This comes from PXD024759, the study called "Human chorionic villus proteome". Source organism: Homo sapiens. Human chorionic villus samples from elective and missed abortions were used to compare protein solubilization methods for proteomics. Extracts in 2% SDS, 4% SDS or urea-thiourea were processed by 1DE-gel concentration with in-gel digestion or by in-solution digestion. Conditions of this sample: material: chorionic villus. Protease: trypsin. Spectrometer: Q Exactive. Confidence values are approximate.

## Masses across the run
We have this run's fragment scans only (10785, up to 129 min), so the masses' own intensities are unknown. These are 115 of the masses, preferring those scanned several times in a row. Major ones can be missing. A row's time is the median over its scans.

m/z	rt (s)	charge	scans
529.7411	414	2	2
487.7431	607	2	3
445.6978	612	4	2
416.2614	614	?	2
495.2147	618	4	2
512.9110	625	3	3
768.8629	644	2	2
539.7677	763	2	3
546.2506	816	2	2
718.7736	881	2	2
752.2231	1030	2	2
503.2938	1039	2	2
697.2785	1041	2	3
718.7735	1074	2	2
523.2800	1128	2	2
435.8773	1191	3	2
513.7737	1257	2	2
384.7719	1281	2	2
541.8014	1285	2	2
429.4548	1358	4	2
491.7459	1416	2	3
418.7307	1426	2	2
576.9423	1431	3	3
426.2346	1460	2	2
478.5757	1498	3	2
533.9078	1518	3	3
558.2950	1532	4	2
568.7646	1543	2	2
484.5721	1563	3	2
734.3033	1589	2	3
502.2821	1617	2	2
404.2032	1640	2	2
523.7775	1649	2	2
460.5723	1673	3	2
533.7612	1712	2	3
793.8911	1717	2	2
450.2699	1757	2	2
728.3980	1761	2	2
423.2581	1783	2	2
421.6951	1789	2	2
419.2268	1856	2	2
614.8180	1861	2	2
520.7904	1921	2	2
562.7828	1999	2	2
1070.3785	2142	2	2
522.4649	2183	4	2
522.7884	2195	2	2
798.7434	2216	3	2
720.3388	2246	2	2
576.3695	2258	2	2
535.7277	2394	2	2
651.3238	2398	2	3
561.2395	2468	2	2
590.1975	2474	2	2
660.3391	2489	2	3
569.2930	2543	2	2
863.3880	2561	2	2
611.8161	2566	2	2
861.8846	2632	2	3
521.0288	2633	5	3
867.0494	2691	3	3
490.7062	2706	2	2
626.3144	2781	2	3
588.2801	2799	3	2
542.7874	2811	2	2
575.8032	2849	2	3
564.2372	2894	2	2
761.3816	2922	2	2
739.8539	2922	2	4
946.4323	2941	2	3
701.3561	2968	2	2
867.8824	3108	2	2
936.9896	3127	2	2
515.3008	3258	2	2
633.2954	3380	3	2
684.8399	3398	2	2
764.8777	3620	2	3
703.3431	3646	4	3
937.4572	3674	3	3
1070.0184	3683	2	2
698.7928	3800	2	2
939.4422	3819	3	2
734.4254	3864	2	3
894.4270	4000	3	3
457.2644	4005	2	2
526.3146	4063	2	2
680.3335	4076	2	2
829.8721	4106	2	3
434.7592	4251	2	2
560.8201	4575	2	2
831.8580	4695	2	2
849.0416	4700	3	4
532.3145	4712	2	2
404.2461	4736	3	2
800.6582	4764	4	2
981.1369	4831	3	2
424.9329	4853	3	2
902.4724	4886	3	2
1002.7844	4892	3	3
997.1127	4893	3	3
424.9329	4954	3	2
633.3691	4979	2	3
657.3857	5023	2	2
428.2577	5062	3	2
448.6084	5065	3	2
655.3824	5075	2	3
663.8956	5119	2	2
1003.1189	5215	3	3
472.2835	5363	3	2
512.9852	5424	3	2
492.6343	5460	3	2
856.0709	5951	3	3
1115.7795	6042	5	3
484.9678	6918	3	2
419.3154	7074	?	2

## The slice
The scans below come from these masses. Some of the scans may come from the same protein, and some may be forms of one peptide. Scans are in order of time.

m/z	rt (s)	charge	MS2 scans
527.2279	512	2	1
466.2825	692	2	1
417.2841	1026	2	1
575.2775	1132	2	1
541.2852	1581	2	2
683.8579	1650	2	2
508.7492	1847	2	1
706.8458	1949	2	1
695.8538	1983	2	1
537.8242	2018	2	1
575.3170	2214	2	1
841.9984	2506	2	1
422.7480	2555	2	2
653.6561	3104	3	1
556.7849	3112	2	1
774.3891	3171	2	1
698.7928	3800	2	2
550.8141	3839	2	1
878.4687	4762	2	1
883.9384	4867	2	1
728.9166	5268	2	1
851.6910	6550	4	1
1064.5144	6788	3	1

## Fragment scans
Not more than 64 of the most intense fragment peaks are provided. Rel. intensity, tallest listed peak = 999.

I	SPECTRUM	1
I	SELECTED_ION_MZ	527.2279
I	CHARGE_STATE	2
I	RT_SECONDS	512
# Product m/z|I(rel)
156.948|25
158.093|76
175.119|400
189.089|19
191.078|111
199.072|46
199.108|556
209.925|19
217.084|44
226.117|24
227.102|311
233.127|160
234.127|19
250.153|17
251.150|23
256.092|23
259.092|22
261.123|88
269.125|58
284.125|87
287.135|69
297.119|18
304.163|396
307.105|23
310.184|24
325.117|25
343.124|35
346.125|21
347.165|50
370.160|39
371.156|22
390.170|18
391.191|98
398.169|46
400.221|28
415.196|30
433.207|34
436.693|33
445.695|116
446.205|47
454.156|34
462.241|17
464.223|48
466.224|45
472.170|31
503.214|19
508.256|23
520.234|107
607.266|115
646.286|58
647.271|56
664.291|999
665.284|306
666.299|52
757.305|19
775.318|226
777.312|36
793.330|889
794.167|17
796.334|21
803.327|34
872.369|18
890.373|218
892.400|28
Proposed sequence: YPEGSSEER
Probability: 99%
Identified fragments: y1-NH3 at 158.093; y1 at 175.119; internal PE-CO at 199.108; internal PE at 227.102; a2 at 233.127; internal EE at 259.092; b2 at 261.123; internal PEG at 284.125; y2-NH3 at 287.135; y2 at 304.163; internal SEE at 346.125; internal PEGS at 371.156; b3 at 390.170; y3-H2O at 415.196; y3 at 433.207; y8-H2O^2 at 436.693; y8^2 at 445.695; y4-NH3 at 503.214; y4 at 520.234; y5 at 607.266; y6 at 664.291; y7-H2O at 775.318; y7 at 793.330; y8-H2O at 872.369; y8 at 890.373

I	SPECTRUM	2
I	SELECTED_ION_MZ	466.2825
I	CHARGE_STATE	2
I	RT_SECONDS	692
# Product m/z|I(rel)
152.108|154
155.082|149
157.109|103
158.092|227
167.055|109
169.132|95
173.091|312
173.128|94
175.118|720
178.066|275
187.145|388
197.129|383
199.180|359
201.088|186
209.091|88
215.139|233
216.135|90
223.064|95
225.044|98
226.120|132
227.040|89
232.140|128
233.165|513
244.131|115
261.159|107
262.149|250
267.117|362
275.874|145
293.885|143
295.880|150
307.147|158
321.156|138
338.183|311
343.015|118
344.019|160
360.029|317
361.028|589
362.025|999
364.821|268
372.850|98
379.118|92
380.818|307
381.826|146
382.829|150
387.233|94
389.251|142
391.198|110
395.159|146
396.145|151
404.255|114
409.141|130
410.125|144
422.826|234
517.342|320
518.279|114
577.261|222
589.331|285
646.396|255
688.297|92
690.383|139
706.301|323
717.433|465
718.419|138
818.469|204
Proposed sequence: TLAELKTR
Probability: 95%
Identified fragments: y1-H2O at 157.109; y1-NH3 at 158.092; y1 at 175.118; a2 at 187.145; b2-H2O at 197.129; b2 at 215.139; y3-NH3 at 387.233; y3 at 404.255; y4 at 517.342; y5 at 646.396; y6 at 717.433

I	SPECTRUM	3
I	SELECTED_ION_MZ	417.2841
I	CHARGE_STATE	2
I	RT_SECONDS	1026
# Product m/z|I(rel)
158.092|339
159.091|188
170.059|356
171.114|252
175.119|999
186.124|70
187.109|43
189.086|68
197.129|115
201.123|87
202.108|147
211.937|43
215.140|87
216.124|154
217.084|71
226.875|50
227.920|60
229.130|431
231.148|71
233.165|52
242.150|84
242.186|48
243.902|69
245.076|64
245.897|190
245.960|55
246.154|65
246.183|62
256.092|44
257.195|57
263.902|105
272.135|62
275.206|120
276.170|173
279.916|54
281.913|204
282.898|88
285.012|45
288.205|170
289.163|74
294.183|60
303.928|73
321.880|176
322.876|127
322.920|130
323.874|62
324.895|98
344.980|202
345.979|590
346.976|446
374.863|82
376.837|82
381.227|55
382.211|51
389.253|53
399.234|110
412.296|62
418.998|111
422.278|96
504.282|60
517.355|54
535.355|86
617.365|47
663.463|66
Proposed sequence: IGKIFKK
Probability: 90%
Identified fragments: b2 at 171.114; y2 at 275.206; b4 at 412.296; y3 at 422.278; y4-H2O at 517.355; y4 at 535.355; y5 at 663.463

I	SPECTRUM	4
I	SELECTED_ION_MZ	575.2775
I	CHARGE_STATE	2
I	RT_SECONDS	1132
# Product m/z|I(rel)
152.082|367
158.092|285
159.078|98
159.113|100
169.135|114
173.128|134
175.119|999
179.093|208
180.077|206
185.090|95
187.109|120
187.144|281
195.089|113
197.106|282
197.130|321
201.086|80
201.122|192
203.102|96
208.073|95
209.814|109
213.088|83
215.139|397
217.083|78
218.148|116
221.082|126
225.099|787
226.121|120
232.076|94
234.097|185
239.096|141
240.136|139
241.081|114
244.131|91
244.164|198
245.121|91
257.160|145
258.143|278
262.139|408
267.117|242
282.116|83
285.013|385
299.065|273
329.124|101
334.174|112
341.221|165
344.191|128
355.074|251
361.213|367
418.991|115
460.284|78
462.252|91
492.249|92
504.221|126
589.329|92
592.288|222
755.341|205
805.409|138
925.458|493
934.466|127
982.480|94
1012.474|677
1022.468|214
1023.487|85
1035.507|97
Proposed sequence: HSGLYAC[+57.0215]SVR
Probability: 99%
Identified fragments: y1-NH3 at 158.092; y1 at 175.119; a2 at 197.106; b2 at 225.099; y2-NH3 at 257.160; internal SGL at 258.143; b3 at 282.116; internal GLY at 334.174; y3-NH3 at 344.191; y3 at 361.213; y4-NH3 at 504.221; y5 at 592.288; y6 at 755.341; y8 at 925.458; y9 at 1012.474

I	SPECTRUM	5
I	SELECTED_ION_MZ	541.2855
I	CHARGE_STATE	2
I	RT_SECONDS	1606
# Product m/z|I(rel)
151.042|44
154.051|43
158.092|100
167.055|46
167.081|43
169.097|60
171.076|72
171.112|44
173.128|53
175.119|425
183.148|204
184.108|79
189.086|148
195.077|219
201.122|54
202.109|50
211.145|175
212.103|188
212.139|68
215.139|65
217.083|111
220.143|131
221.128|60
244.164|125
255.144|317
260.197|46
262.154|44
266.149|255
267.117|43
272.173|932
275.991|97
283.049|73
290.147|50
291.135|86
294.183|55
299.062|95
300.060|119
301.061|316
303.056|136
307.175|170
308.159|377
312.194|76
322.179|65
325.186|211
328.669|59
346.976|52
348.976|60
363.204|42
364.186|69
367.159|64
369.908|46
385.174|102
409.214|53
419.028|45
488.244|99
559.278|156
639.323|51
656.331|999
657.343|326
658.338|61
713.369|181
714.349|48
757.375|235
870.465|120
Proposed sequence: NPLTPASEPR
Probability: 99%
Identified fragments: y1-NH3 at 158.092; internal PA at 169.097; y1 at 175.119; internal PL-CO at 183.148; a2 at 184.108; internal SE-CO at 189.086; b2-NH3 at 195.077; internal PL at 211.145; b2 at 212.103; internal LT at 215.139; internal SE at 217.083; y2-NH3 at 255.144; y2 at 272.173; b3-H2O at 307.175; b3-NH3 at 308.159; b3 at 325.186; y6^2 at 328.669; b4-NH3 at 409.214; y4 at 488.244; y5 at 559.278; y6 at 656.331; y7 at 757.375; y8 at 870.465

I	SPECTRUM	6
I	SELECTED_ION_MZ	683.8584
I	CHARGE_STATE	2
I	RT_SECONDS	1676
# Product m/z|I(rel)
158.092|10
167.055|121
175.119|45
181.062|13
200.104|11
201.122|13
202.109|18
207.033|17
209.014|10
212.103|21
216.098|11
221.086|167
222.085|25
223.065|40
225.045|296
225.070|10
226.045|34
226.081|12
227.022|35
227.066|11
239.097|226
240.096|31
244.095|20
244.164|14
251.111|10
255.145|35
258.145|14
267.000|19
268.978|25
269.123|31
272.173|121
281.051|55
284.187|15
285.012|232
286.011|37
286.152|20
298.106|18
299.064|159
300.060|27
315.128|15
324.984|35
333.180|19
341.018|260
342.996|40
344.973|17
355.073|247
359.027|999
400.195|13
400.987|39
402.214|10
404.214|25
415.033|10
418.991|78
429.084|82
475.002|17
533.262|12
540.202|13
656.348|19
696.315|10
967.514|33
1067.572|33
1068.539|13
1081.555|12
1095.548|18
Proposed sequence: ERNPLTPASEPR
Probability: 90%
Identified fragments: y1-NH3 at 158.092; y1 at 175.119; y2-NH3 at 255.145; b2-NH3 at 269.123; y2 at 272.173; b2 at 286.152; b3 at 400.195; y6 at 656.348; y9 at 967.514; y10 at 1081.555; b10 at 1095.548

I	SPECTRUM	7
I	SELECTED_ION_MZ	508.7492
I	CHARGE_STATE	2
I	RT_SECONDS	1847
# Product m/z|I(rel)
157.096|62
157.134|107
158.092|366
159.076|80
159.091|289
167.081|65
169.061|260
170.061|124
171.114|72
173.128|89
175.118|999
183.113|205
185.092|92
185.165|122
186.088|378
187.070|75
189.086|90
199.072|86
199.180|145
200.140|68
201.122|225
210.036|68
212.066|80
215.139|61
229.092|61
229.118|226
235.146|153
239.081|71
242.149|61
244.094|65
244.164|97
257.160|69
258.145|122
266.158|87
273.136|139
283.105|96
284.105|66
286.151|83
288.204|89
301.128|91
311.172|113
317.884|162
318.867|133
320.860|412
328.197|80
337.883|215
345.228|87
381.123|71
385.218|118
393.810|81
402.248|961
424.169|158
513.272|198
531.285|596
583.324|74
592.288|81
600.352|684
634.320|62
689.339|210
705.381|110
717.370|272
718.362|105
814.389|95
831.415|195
Proposed sequence: ANNWEGGIR
Probability: 99%
Identified fragments: a2 at 158.092; internal EG-CO at 159.076; imm W at 159.091; b2-NH3 at 169.061; internal GI at 171.114; y1 at 175.118; b2 at 186.088; internal EG at 187.070; internal NN at 229.092; internal EGG at 244.094; internal NW-CO at 273.136; b3-NH3 at 283.105; y2 at 288.204; internal NW at 301.128; y3-NH3 at 328.197; y3 at 345.228; y4-NH3 at 385.218; y4 at 402.248; y5 at 531.285; y6 at 717.370; y7-NH3 at 814.389; y7 at 831.415

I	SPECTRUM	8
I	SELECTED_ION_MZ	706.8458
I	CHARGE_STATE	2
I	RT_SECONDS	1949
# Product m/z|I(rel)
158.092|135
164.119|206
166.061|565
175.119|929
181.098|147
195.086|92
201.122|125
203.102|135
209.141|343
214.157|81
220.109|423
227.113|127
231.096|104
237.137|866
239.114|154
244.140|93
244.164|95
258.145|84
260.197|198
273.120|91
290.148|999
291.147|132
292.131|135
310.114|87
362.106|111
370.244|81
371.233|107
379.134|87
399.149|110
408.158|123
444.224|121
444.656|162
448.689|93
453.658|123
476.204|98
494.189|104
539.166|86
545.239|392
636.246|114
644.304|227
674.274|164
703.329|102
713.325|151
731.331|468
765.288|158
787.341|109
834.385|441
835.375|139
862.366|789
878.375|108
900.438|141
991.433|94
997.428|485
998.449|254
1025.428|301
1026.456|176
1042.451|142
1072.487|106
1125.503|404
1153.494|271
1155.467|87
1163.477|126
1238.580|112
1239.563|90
Proposed sequence: SRAEAESMYQIK
Probability: 99%
Identified fragments: b2-NH3 at 227.113; b2 at 244.140; y2 at 260.197; y3-H2O at 370.244; y3-NH3 at 371.233; b4 at 444.224; b6 at 644.304; b7-H2O at 713.325; b7 at 731.331; b8 at 862.366; b9 at 1025.428; a10 at 1125.503; b10 at 1153.494

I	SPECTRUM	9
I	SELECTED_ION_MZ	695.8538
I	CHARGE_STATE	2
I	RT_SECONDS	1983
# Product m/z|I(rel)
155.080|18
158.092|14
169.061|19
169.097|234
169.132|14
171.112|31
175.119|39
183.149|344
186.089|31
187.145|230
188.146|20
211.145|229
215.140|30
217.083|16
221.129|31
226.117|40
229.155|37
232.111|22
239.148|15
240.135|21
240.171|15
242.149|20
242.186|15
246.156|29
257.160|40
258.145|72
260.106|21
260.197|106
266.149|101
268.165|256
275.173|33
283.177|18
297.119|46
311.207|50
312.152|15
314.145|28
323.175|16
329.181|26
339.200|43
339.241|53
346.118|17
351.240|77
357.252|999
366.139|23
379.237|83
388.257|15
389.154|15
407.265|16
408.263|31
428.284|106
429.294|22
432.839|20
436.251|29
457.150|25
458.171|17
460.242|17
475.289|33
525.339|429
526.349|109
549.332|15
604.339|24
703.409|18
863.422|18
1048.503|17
Proposed sequence: TLQGQC[+57.0215]VESIQK
Probability: 90%
Identified fragments: a2 at 187.145; a2 13C at 188.146; b2 at 215.140; y2-H2O at 257.160; y2-NH3 at 258.145; y2 at 275.173; y3 at 388.257; y4 at 475.289; y5 at 604.339; y6 at 703.409; y7 at 863.422; y9 at 1048.503

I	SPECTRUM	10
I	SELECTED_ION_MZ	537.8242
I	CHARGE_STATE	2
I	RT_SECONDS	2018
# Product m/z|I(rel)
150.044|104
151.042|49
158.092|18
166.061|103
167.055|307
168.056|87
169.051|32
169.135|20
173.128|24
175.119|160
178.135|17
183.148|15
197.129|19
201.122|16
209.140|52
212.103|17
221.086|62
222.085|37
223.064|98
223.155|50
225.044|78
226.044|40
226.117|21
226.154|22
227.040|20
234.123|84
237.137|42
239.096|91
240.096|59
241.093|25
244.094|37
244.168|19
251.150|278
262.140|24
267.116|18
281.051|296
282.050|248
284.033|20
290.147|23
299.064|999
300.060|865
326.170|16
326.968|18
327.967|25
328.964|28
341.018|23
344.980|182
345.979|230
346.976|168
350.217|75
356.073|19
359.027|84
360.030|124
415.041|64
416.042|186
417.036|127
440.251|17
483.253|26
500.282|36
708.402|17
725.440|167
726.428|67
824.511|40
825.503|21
Proposed sequence: IHVPKPLDR
Probability: 90%
Identified fragments: y1-NH3 at 158.092; y1 at 175.119; a2 at 223.155; b2 at 251.150; y2 at 290.147; b3 at 350.217; y4-NH3 at 483.253; y4 at 500.282; y6-NH3 at 708.402; y6 at 725.440; y7 at 824.511

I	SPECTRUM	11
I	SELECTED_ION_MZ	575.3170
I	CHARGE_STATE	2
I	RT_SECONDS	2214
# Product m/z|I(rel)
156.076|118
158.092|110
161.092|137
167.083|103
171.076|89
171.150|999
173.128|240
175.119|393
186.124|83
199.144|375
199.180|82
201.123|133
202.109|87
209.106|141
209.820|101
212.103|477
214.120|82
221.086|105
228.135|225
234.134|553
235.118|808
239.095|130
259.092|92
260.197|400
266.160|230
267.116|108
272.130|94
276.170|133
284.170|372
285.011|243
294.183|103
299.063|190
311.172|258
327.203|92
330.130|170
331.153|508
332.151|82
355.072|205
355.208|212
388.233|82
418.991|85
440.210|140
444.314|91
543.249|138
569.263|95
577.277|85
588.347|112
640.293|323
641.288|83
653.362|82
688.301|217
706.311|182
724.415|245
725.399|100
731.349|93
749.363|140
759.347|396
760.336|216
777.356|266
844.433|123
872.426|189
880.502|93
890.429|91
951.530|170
Proposed sequence: HPNVEEAIIK
Probability: 98%
Identified fragments: b2 at 235.118; y2 at 260.197; internal PNV at 311.172; internal EEA at 330.130; b3-H2O at 331.153; internal PNVE at 440.210; y4 at 444.314; b5 at 577.277; internal PNVEEA at 640.293; b6-H2O at 688.301; b6 at 706.311; b7-H2O at 759.347; b7-NH3 at 760.336; b7 at 777.356; b8-H2O at 872.426; b8 at 890.429
Probable second peptide in the scan: VVAGVANALAHK [z=2] - b2 at 199.144; y2 at 284.170; b4 at 327.203; y3 at 355.208; y9 at 880.502; y10 at 951.530

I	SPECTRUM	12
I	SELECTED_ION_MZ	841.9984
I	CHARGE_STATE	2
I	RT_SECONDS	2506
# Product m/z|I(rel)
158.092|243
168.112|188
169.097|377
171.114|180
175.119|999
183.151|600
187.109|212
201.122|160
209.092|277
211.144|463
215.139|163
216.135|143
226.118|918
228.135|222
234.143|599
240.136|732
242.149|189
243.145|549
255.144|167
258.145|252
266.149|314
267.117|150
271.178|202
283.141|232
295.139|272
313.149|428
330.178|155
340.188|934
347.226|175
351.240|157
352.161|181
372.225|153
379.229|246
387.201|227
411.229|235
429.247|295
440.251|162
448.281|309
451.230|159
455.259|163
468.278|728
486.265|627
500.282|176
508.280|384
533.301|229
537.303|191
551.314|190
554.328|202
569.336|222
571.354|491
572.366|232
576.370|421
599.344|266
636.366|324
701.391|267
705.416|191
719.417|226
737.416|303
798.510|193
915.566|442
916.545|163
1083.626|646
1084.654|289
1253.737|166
Proposed sequence: VSNKGLPAPIEKTISK with an M+1 precursor
Probability: 99%
Identified fragments: b2-H2O at 169.097; b2 at 187.109; y2-H2O at 216.135; y2 at 234.143; internal PAP at 266.149; b3-H2O at 283.141; internal SNK at 330.178; internal PIE at 340.188; y3 at 347.226; internal SNKG at 387.201; b4-H2O at 411.229; b4 at 429.247; y4 at 448.281; internal PIEK at 468.278; b5 at 486.265; a6 at 571.354; y5 at 576.370; b6 at 599.344; internal PAPIEK at 636.366; y6 at 705.416; y8 at 915.566; y10 at 1083.626; y12 at 1253.737

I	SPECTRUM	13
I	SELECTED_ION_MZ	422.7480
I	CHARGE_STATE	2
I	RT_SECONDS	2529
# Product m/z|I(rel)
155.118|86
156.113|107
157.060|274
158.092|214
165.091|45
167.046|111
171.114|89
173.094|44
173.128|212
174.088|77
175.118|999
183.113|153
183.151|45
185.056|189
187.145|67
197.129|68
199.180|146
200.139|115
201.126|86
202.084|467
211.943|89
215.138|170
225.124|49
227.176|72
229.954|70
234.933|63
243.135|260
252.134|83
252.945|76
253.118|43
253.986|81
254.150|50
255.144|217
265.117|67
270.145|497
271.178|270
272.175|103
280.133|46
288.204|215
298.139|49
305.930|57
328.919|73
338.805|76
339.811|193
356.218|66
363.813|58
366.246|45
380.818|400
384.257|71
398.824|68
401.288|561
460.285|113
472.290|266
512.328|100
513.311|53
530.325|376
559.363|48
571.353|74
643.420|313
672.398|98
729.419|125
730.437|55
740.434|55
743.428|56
Proposed sequence: SNLELLR
Probability: 99%
Identified fragments: y1-NH3 at 158.092; a2 at 174.088; y1 at 175.118; b2-NH3 at 185.056; internal LL-CO at 199.180; b2 at 202.084; internal LE-CO at 215.138; internal LE-H2O at 225.124; internal LL at 227.176; internal LE at 243.135; y2-NH3 at 271.178; y2 at 288.204; b3-NH3 at 298.139; internal LEL at 356.218; y3-NH3 at 384.257; y3 at 401.288; y4-H2O at 512.328; y4-NH3 at 513.311; y4 at 530.325; y5 at 643.420; y6-NH3 at 740.434

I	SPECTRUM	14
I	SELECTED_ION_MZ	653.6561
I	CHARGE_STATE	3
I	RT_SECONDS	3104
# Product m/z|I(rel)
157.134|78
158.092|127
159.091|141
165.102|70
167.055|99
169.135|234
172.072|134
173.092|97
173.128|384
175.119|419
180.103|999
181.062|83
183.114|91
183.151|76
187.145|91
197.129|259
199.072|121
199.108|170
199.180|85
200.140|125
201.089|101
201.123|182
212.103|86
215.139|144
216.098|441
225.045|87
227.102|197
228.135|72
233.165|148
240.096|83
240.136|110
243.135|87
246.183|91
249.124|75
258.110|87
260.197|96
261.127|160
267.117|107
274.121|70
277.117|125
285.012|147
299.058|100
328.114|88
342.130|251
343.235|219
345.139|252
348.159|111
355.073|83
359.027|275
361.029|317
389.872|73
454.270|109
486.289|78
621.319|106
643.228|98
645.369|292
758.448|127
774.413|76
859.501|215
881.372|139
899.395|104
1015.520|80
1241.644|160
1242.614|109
Proposed sequence: LM[+15.9949]SQELPEDWDKQPVK
Probability: 60%
Identified fragments: imm W at 159.091; b2-CH4SO at 197.129; y2 at 246.183; b2 at 261.127; y3 at 343.235; b3 at 348.159; y4-NH3 at 454.270; y10^2 at 621.319; y8 at 1015.520

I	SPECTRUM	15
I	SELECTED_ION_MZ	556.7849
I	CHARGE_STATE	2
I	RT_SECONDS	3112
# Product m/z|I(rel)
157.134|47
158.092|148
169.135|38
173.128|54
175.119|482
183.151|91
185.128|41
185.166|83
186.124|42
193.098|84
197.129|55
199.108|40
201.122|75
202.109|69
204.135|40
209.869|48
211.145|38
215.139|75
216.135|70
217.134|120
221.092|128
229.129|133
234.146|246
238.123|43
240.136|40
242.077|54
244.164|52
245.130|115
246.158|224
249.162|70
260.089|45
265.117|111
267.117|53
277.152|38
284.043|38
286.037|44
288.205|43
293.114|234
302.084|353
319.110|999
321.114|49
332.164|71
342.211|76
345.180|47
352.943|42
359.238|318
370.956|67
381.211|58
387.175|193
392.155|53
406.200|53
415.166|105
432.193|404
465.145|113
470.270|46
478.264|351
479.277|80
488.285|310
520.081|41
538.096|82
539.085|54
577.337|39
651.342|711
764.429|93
Proposed sequence: YGSDIVPFSK
Probability: 90%
Identified fragments: a2 at 193.098; y2-H2O at 216.135; b2 at 221.092; y2 at 234.146; y3 at 381.211; y4 at 478.264; y5 at 577.337

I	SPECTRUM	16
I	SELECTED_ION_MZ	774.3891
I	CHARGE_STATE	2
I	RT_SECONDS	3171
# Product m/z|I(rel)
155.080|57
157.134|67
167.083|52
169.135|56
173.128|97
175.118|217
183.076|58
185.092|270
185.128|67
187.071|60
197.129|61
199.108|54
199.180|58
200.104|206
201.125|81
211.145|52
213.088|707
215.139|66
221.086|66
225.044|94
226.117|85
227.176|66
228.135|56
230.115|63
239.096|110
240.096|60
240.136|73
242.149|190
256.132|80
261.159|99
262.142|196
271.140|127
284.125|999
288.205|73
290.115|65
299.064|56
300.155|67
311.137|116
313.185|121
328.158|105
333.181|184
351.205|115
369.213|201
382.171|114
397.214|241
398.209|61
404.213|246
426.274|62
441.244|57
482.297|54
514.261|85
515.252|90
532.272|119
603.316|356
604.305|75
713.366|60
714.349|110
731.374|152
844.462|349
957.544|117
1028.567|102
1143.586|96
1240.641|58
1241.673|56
Proposed sequence: GSYPDAILQAQAADK
Probability: 99%
Identified fragments: y2 at 262.142; internal AQA at 271.140; internal PDA at 284.125; b3-H2O at 290.115; y3 at 333.181; internal PDAI at 397.214; y4 at 404.213; internal AILQ at 426.274; y5-H2O at 514.261; y5-NH3 at 515.252; y5 at 532.272; y6 at 603.316; y7-H2O at 713.366; y7-NH3 at 714.349; y7 at 731.374; y8 at 844.462; y9 at 957.544; y10 at 1028.567; y11 at 1143.586; y12 at 1240.641

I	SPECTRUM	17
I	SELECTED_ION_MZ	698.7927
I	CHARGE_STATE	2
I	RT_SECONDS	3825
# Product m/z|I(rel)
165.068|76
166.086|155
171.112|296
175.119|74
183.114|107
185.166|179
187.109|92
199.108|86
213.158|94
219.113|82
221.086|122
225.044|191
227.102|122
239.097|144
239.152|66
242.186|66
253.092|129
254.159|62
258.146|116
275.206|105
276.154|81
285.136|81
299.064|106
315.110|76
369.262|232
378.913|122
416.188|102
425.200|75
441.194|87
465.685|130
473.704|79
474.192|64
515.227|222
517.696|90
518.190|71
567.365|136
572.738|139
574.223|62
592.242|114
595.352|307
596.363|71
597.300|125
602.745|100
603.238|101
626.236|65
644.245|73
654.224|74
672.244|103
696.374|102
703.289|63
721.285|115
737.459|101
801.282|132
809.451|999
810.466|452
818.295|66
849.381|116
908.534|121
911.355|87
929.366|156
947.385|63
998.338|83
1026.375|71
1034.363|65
Proposed sequence: unidentified

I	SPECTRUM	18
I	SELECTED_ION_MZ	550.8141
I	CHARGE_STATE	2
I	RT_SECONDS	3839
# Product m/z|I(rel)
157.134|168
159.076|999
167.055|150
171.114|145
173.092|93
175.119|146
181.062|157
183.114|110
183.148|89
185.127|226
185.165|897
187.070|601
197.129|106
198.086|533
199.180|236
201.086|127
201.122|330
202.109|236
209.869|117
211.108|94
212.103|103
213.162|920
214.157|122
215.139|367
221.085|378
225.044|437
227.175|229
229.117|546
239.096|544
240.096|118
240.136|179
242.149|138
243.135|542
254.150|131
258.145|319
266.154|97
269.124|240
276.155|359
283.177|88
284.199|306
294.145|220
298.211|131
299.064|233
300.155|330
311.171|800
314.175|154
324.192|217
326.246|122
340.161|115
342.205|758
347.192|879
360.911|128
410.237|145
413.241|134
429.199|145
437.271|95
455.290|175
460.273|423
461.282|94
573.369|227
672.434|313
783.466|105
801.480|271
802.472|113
Proposed sequence: DAIEVLIAEK
Probability: 99%
Identified fragments: a2 at 159.076; b2 at 187.070; y2-H2O at 258.145; y2 at 276.155; internal LIA at 298.211; b3 at 300.155; y3 at 347.192; internal AIEV at 413.241; b4 at 429.199; y4 at 460.273; y5 at 573.369; y6 at 672.434; y7-H2O at 783.466; y7 at 801.480

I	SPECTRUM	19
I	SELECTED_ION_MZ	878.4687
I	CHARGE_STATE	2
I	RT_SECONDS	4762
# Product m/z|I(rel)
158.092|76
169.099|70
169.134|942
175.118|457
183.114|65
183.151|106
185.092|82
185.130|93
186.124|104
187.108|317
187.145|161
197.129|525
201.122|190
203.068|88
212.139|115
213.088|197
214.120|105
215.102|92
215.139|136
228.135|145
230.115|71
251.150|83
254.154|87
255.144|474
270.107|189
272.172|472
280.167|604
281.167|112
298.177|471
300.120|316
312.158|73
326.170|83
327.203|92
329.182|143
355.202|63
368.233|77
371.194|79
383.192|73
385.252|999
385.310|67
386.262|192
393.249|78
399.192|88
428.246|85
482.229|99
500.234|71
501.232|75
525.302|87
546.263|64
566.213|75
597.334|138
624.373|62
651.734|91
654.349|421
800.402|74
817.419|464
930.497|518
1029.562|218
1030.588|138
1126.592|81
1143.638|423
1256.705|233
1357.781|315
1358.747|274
Proposed sequence: SDPVTLNVLYGPDLPR
Probability: 99%
Identified fragments: y1-NH3 at 158.092; internal PV-CO at 169.134; y1 at 175.118; internal VT-H2O at 183.114; internal DP-CO at 185.092; internal NV-CO at 186.124; internal TL-CO at 187.145; internal PV at 197.129; internal VT at 201.122; b2 at 203.068; internal DP at 213.088; internal NV at 214.120; internal TL at 215.139; internal LN at 228.135; y2-NH3 at 255.144; internal GPD at 270.107; y2 at 272.172; internal PVT-H2O at 280.167; internal PVT at 298.177; b3 at 300.120; internal PDL at 326.170; internal LNV at 327.203; internal TLN at 329.182; y3-NH3 at 368.233; a4 at 371.194; internal GPDL at 383.192; y3 at 385.252; b4 at 399.192; internal VTLN at 428.246; b5-H2O at 482.229; b5 at 500.234; internal PVTLN at 525.302; y5 at 597.334; internal PVTLNV at 624.373; y6 at 654.349; y7-NH3 at 800.402; y7 at 817.419; y8 at 930.497; y9 at 1029.562; y10-NH3 at 1126.592; y10 at 1143.638; y11 at 1256.705

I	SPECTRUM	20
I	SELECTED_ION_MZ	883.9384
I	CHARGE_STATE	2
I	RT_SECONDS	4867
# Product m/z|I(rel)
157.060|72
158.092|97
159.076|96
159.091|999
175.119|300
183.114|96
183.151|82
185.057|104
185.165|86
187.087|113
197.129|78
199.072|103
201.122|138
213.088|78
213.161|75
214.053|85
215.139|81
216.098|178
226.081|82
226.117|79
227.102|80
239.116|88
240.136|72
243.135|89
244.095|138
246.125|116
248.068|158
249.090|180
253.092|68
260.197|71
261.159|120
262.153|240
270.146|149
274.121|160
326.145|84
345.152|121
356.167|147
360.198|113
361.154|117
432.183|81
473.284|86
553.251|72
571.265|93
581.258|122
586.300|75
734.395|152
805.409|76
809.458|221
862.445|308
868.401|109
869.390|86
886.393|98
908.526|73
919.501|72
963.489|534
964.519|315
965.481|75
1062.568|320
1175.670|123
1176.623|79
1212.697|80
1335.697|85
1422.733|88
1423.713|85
Proposed sequence: TGWSC[+57.0215]LVTGAGGFLGQR
Probability: 99%
Identified fragments: y1-NH3 at 158.092; b2 at 159.076; imm W at 159.091; y1 at 175.119; b3 at 345.152; y3 at 360.198; internal SC[+57.0215]L at 361.154; b4 at 432.183; y4 at 473.284; y7 at 734.395; y9 at 862.445; y10 at 963.489; y11 at 1062.568; y12 at 1175.670; y13 at 1335.697; y14 at 1422.733

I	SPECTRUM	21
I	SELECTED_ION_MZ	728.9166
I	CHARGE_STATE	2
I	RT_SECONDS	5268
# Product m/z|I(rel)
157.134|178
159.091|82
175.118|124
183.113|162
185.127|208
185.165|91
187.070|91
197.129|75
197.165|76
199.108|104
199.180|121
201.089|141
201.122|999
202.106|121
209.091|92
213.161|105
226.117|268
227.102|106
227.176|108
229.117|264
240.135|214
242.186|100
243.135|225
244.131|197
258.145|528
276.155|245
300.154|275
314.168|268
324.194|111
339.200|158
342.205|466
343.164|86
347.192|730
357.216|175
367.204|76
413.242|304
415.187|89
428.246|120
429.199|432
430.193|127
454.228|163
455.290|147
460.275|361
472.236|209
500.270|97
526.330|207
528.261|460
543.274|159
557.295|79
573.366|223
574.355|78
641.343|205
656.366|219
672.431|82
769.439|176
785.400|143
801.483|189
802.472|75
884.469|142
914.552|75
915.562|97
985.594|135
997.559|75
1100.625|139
Against scan 18, this peptide measures about 356.20 Da heavier. Recurring here: scan 18's y2, y3, y4, y5, y6 and y7. Shifted by that mass: that scan's b2 to 543.274 (b5 here), b3 to 656.366 (b6 here), b4 to 785.400 (b7 here).
Proposed sequence: DLKDAIEVLIAEK
Probability: 99%
Identified fragments: internal AI-CO at 157.134; internal AI at 185.127; internal VL-CO at 185.165; internal DA at 187.070; internal LI-CO at 199.180; internal AE at 201.089; a2 at 201.122; internal VL at 213.161; internal LI at 227.176; b2 at 229.117; internal LK at 242.186; internal IE at 243.135; y2-H2O at 258.145; y2 at 276.155; internal DAI at 300.154; internal AIE at 314.168; b3-H2O at 339.200; y3 at 347.192; b3 at 357.216; internal DAIE at 429.199; b4-H2O at 454.228; y4 at 460.275; b4 at 472.236; b5 at 543.274; y5 at 573.366; b6 at 656.366; y6 at 672.431; b7 at 785.400; y7 at 801.483; b8 at 884.469; y8 at 914.552; y9 at 985.594; b9 at 997.559; y10 at 1100.625

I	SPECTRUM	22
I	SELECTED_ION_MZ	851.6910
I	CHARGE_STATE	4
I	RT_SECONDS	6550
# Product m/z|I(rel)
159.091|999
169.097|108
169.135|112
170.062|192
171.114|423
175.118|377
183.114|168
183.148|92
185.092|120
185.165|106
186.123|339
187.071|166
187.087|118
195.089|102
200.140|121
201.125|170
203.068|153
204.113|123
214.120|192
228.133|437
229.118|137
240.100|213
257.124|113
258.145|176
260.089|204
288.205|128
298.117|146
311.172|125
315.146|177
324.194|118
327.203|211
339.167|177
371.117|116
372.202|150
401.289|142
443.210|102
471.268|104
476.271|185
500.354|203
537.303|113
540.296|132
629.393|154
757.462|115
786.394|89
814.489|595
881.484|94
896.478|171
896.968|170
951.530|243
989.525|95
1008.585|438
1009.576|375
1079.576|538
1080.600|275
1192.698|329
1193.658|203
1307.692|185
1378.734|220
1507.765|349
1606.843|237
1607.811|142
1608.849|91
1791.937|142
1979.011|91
Proposed sequence: GLSDGEWQQVLNVWGKVEADIAGHGQEVLIR
Probability: 99%
Identified fragments: imm W at 159.091; b2 at 171.114; y1 at 175.118; internal GK at 186.123; internal GE at 187.071; internal QV-CO at 200.140; internal QV at 228.133; internal VE at 229.118; internal QQ at 257.124; b3 at 258.145; internal SDG at 260.089; y2 at 288.205; internal WQ at 315.146; internal VLN at 327.203; internal WGK at 372.202; y3 at 401.289; internal VWGK at 471.268; y8^2 at 476.271; y4 at 500.354; y10^2 at 540.296; y5 at 629.393; y6 at 757.462; y7 at 814.489; y17^2 at 896.478; y8 at 951.530; y18^2 at 989.525; y10 at 1079.576; y11 at 1192.698; y22-NH3^2 at 1193.658; y12 at 1307.692; y13 at 1378.734; y14 at 1507.765; y15 at 1606.843; y17 at 1791.937

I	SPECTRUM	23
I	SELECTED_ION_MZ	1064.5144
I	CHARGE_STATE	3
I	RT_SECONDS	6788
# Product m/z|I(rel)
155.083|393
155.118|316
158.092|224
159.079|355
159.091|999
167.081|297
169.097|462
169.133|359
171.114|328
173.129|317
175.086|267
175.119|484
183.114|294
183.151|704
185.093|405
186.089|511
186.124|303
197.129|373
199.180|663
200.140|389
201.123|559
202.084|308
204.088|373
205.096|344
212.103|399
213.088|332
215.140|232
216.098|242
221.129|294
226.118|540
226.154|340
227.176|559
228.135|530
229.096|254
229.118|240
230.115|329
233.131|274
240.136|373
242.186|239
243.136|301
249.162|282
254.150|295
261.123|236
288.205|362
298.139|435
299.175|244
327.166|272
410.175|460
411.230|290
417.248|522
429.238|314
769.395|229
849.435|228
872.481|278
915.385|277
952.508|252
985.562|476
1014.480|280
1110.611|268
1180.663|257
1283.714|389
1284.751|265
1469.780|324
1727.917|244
Proposed sequence: SQHGVYGDAVEEM[+15.9949]DWSVGQILNLLDELR with an M+2 precursor
Probability: 75%
Other candidates: SQHGVYGDAVEEMDW[+15.9949]SVGQILNLLDELR with an M+2 precursor (15%)
The site of the modification is ambiguous.
Identified fragments (best match): y1-NH3 at 158.092; imm W at 159.091; y1 at 175.119; b2 at 216.098; y2 at 288.205; b4 at 410.175; y3 at 417.248; y7 at 872.481; b9 at 915.385; y8 at 985.562; b10 at 1014.480; y11 at 1283.714

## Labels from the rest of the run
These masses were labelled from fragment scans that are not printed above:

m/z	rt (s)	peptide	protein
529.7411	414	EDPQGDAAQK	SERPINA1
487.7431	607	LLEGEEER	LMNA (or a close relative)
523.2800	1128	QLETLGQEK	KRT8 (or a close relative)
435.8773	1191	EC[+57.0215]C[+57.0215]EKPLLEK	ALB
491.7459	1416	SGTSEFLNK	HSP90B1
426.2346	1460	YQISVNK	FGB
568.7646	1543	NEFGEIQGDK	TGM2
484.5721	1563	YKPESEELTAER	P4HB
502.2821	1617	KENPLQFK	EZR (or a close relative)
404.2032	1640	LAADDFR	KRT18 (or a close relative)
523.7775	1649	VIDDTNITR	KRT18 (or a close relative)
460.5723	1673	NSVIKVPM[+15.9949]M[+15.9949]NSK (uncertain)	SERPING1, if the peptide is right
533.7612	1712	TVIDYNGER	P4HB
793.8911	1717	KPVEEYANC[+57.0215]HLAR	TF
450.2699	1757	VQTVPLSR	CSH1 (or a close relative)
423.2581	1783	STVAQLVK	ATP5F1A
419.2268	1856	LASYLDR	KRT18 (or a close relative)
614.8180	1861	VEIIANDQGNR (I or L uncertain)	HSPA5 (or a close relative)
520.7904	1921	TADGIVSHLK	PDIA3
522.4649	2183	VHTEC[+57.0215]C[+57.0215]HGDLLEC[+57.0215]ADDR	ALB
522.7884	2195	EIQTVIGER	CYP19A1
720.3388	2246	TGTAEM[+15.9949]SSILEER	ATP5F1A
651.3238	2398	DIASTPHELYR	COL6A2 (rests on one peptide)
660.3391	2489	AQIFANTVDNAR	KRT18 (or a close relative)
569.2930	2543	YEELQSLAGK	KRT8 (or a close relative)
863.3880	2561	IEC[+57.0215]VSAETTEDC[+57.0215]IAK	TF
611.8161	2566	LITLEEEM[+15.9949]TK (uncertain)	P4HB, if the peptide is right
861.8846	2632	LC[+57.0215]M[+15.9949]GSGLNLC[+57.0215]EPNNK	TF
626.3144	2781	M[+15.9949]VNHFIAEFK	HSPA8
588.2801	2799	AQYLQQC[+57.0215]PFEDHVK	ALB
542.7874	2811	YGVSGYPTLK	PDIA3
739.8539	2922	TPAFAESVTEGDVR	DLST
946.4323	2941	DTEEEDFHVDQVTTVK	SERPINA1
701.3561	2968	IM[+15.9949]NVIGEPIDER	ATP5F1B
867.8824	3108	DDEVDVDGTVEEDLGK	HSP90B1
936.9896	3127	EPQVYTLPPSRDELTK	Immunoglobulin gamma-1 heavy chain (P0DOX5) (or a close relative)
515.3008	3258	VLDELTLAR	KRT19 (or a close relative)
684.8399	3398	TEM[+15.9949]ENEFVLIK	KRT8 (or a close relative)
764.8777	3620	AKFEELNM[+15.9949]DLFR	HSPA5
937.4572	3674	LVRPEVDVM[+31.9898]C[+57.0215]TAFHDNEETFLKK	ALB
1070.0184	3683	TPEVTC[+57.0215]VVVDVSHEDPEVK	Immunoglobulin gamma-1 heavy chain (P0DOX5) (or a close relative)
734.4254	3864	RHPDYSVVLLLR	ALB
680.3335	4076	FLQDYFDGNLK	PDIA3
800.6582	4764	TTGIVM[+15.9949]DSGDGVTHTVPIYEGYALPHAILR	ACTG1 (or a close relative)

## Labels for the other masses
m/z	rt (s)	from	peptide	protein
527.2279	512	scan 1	YPEGSSEER	TGM2 (or a close relative)
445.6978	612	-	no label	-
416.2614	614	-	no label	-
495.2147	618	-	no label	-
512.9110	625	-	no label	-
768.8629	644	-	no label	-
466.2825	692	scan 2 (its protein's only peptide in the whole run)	TLAELKTR	ATF7IP (rests on one peptide)
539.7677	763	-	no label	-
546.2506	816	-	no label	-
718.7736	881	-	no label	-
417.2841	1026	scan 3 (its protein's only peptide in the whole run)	IGKIFKK	GRHL1 (rests on one peptide)
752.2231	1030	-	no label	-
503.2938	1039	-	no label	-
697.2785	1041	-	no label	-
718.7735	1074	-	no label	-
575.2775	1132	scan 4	HSGLYAC[+57.0215]SVR	PSG3 (or a close relative)
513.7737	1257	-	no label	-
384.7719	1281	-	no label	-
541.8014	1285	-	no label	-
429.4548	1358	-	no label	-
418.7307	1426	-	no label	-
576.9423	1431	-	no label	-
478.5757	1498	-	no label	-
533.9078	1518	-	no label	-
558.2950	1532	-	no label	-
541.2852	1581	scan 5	NPLTPASEPR	STS
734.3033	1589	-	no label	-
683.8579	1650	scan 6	ERNPLTPASEPR	STS
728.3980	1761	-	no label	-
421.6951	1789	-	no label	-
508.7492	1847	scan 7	ANNWEGGIR	STS
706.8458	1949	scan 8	SRAEAESMYQIK	KRT8 (or a close relative)
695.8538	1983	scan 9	TLQGQC[+57.0215]VESIQK	CYP19A1
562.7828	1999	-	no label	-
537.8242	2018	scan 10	IHVPKPLDR	POGLUT3
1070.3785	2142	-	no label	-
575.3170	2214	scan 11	HPNVEEAIIK	CYP19A1
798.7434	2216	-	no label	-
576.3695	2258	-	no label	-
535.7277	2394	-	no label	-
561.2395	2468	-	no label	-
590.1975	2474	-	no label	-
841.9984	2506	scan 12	VSNKGLPAPIEKTISK with an M+1 precursor	IGHG2
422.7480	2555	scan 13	SNLELLR	CSH1 (or a close relative)
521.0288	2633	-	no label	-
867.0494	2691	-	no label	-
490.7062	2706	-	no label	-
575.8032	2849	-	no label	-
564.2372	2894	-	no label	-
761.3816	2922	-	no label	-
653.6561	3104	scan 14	LM[+15.9949]SQELPEDWDKQPVK (uncertain)	P4HB, if the peptide is right
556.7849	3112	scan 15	YGSDIVPFSK	XRCC5
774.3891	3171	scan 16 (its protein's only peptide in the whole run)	GSYPDAILQAQAADK	SERPINB2 (rests on one peptide)
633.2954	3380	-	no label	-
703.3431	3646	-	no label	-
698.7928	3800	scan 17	no label	-
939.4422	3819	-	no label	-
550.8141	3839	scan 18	DAIEVLIAEK	CYP19A1
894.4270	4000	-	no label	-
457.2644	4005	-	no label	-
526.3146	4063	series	probably an ethoxylated polymer, in a series 44.026 Da apart in neutral mass	-
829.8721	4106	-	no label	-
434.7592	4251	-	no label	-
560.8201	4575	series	probably an ethoxylated polymer, in a series 44.026 Da apart in neutral mass	-
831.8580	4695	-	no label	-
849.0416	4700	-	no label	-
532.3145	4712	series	probably an ethoxylated polymer, in a series 44.026 Da apart in neutral mass	-
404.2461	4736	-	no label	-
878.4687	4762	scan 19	SDPVTLNVLYGPDLPR	PSG1 (or a close relative)
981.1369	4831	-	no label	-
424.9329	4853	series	probably an ethoxylated polymer, in a series 44.026 Da apart in neutral mass	-
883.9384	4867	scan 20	TGWSC[+57.0215]LVTGAGGFLGQR	HSD3B1
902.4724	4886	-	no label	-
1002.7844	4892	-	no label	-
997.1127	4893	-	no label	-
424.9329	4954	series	probably an ethoxylated polymer, in a series 44.026 Da apart in neutral mass	-
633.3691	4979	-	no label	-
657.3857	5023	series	probably an ethoxylated polymer, in a series 44.026 Da apart in neutral mass	-
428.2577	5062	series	probably an ethoxylated polymer, in a series 44.026 Da apart in neutral mass	-
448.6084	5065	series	probably an ethoxylated polymer, in a series 44.026 Da apart in neutral mass	-
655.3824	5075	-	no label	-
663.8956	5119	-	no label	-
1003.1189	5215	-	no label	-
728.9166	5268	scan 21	DLKDAIEVLIAEK	CYP19A1
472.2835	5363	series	probably an ethoxylated polymer, in a series 44.026 Da apart in neutral mass	-
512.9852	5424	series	probably an ethoxylated polymer, in a series 44.026 Da apart in neutral mass	-
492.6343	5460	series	probably an ethoxylated polymer, in a series 44.026 Da apart in neutral mass	-
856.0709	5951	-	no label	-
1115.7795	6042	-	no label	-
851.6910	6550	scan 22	GLSDGEWQQVLNVWGKVEADIAGHGQEVLIR	MB of Equus caballus, a contaminant
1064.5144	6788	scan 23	SQHGVYGDAVEEM[+15.9949]DWSVGQILNLLDELR with an M+2 precursor (site uncertain)	STS
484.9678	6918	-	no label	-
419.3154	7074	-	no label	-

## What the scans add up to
- Scans 5, 6, 7 and 23: 4 peptides of Steryl-sulfatase (STS, P08842). These scans cover residues 303-330, 369-377 and 511-522 of its 583 residues.
- Scans 9, 11, 18 and 21: 4 peptides of Aromatase (CYP19A1, P11511). These scans cover residues 250-262, 325-334 and 462-473 of its 503 residues.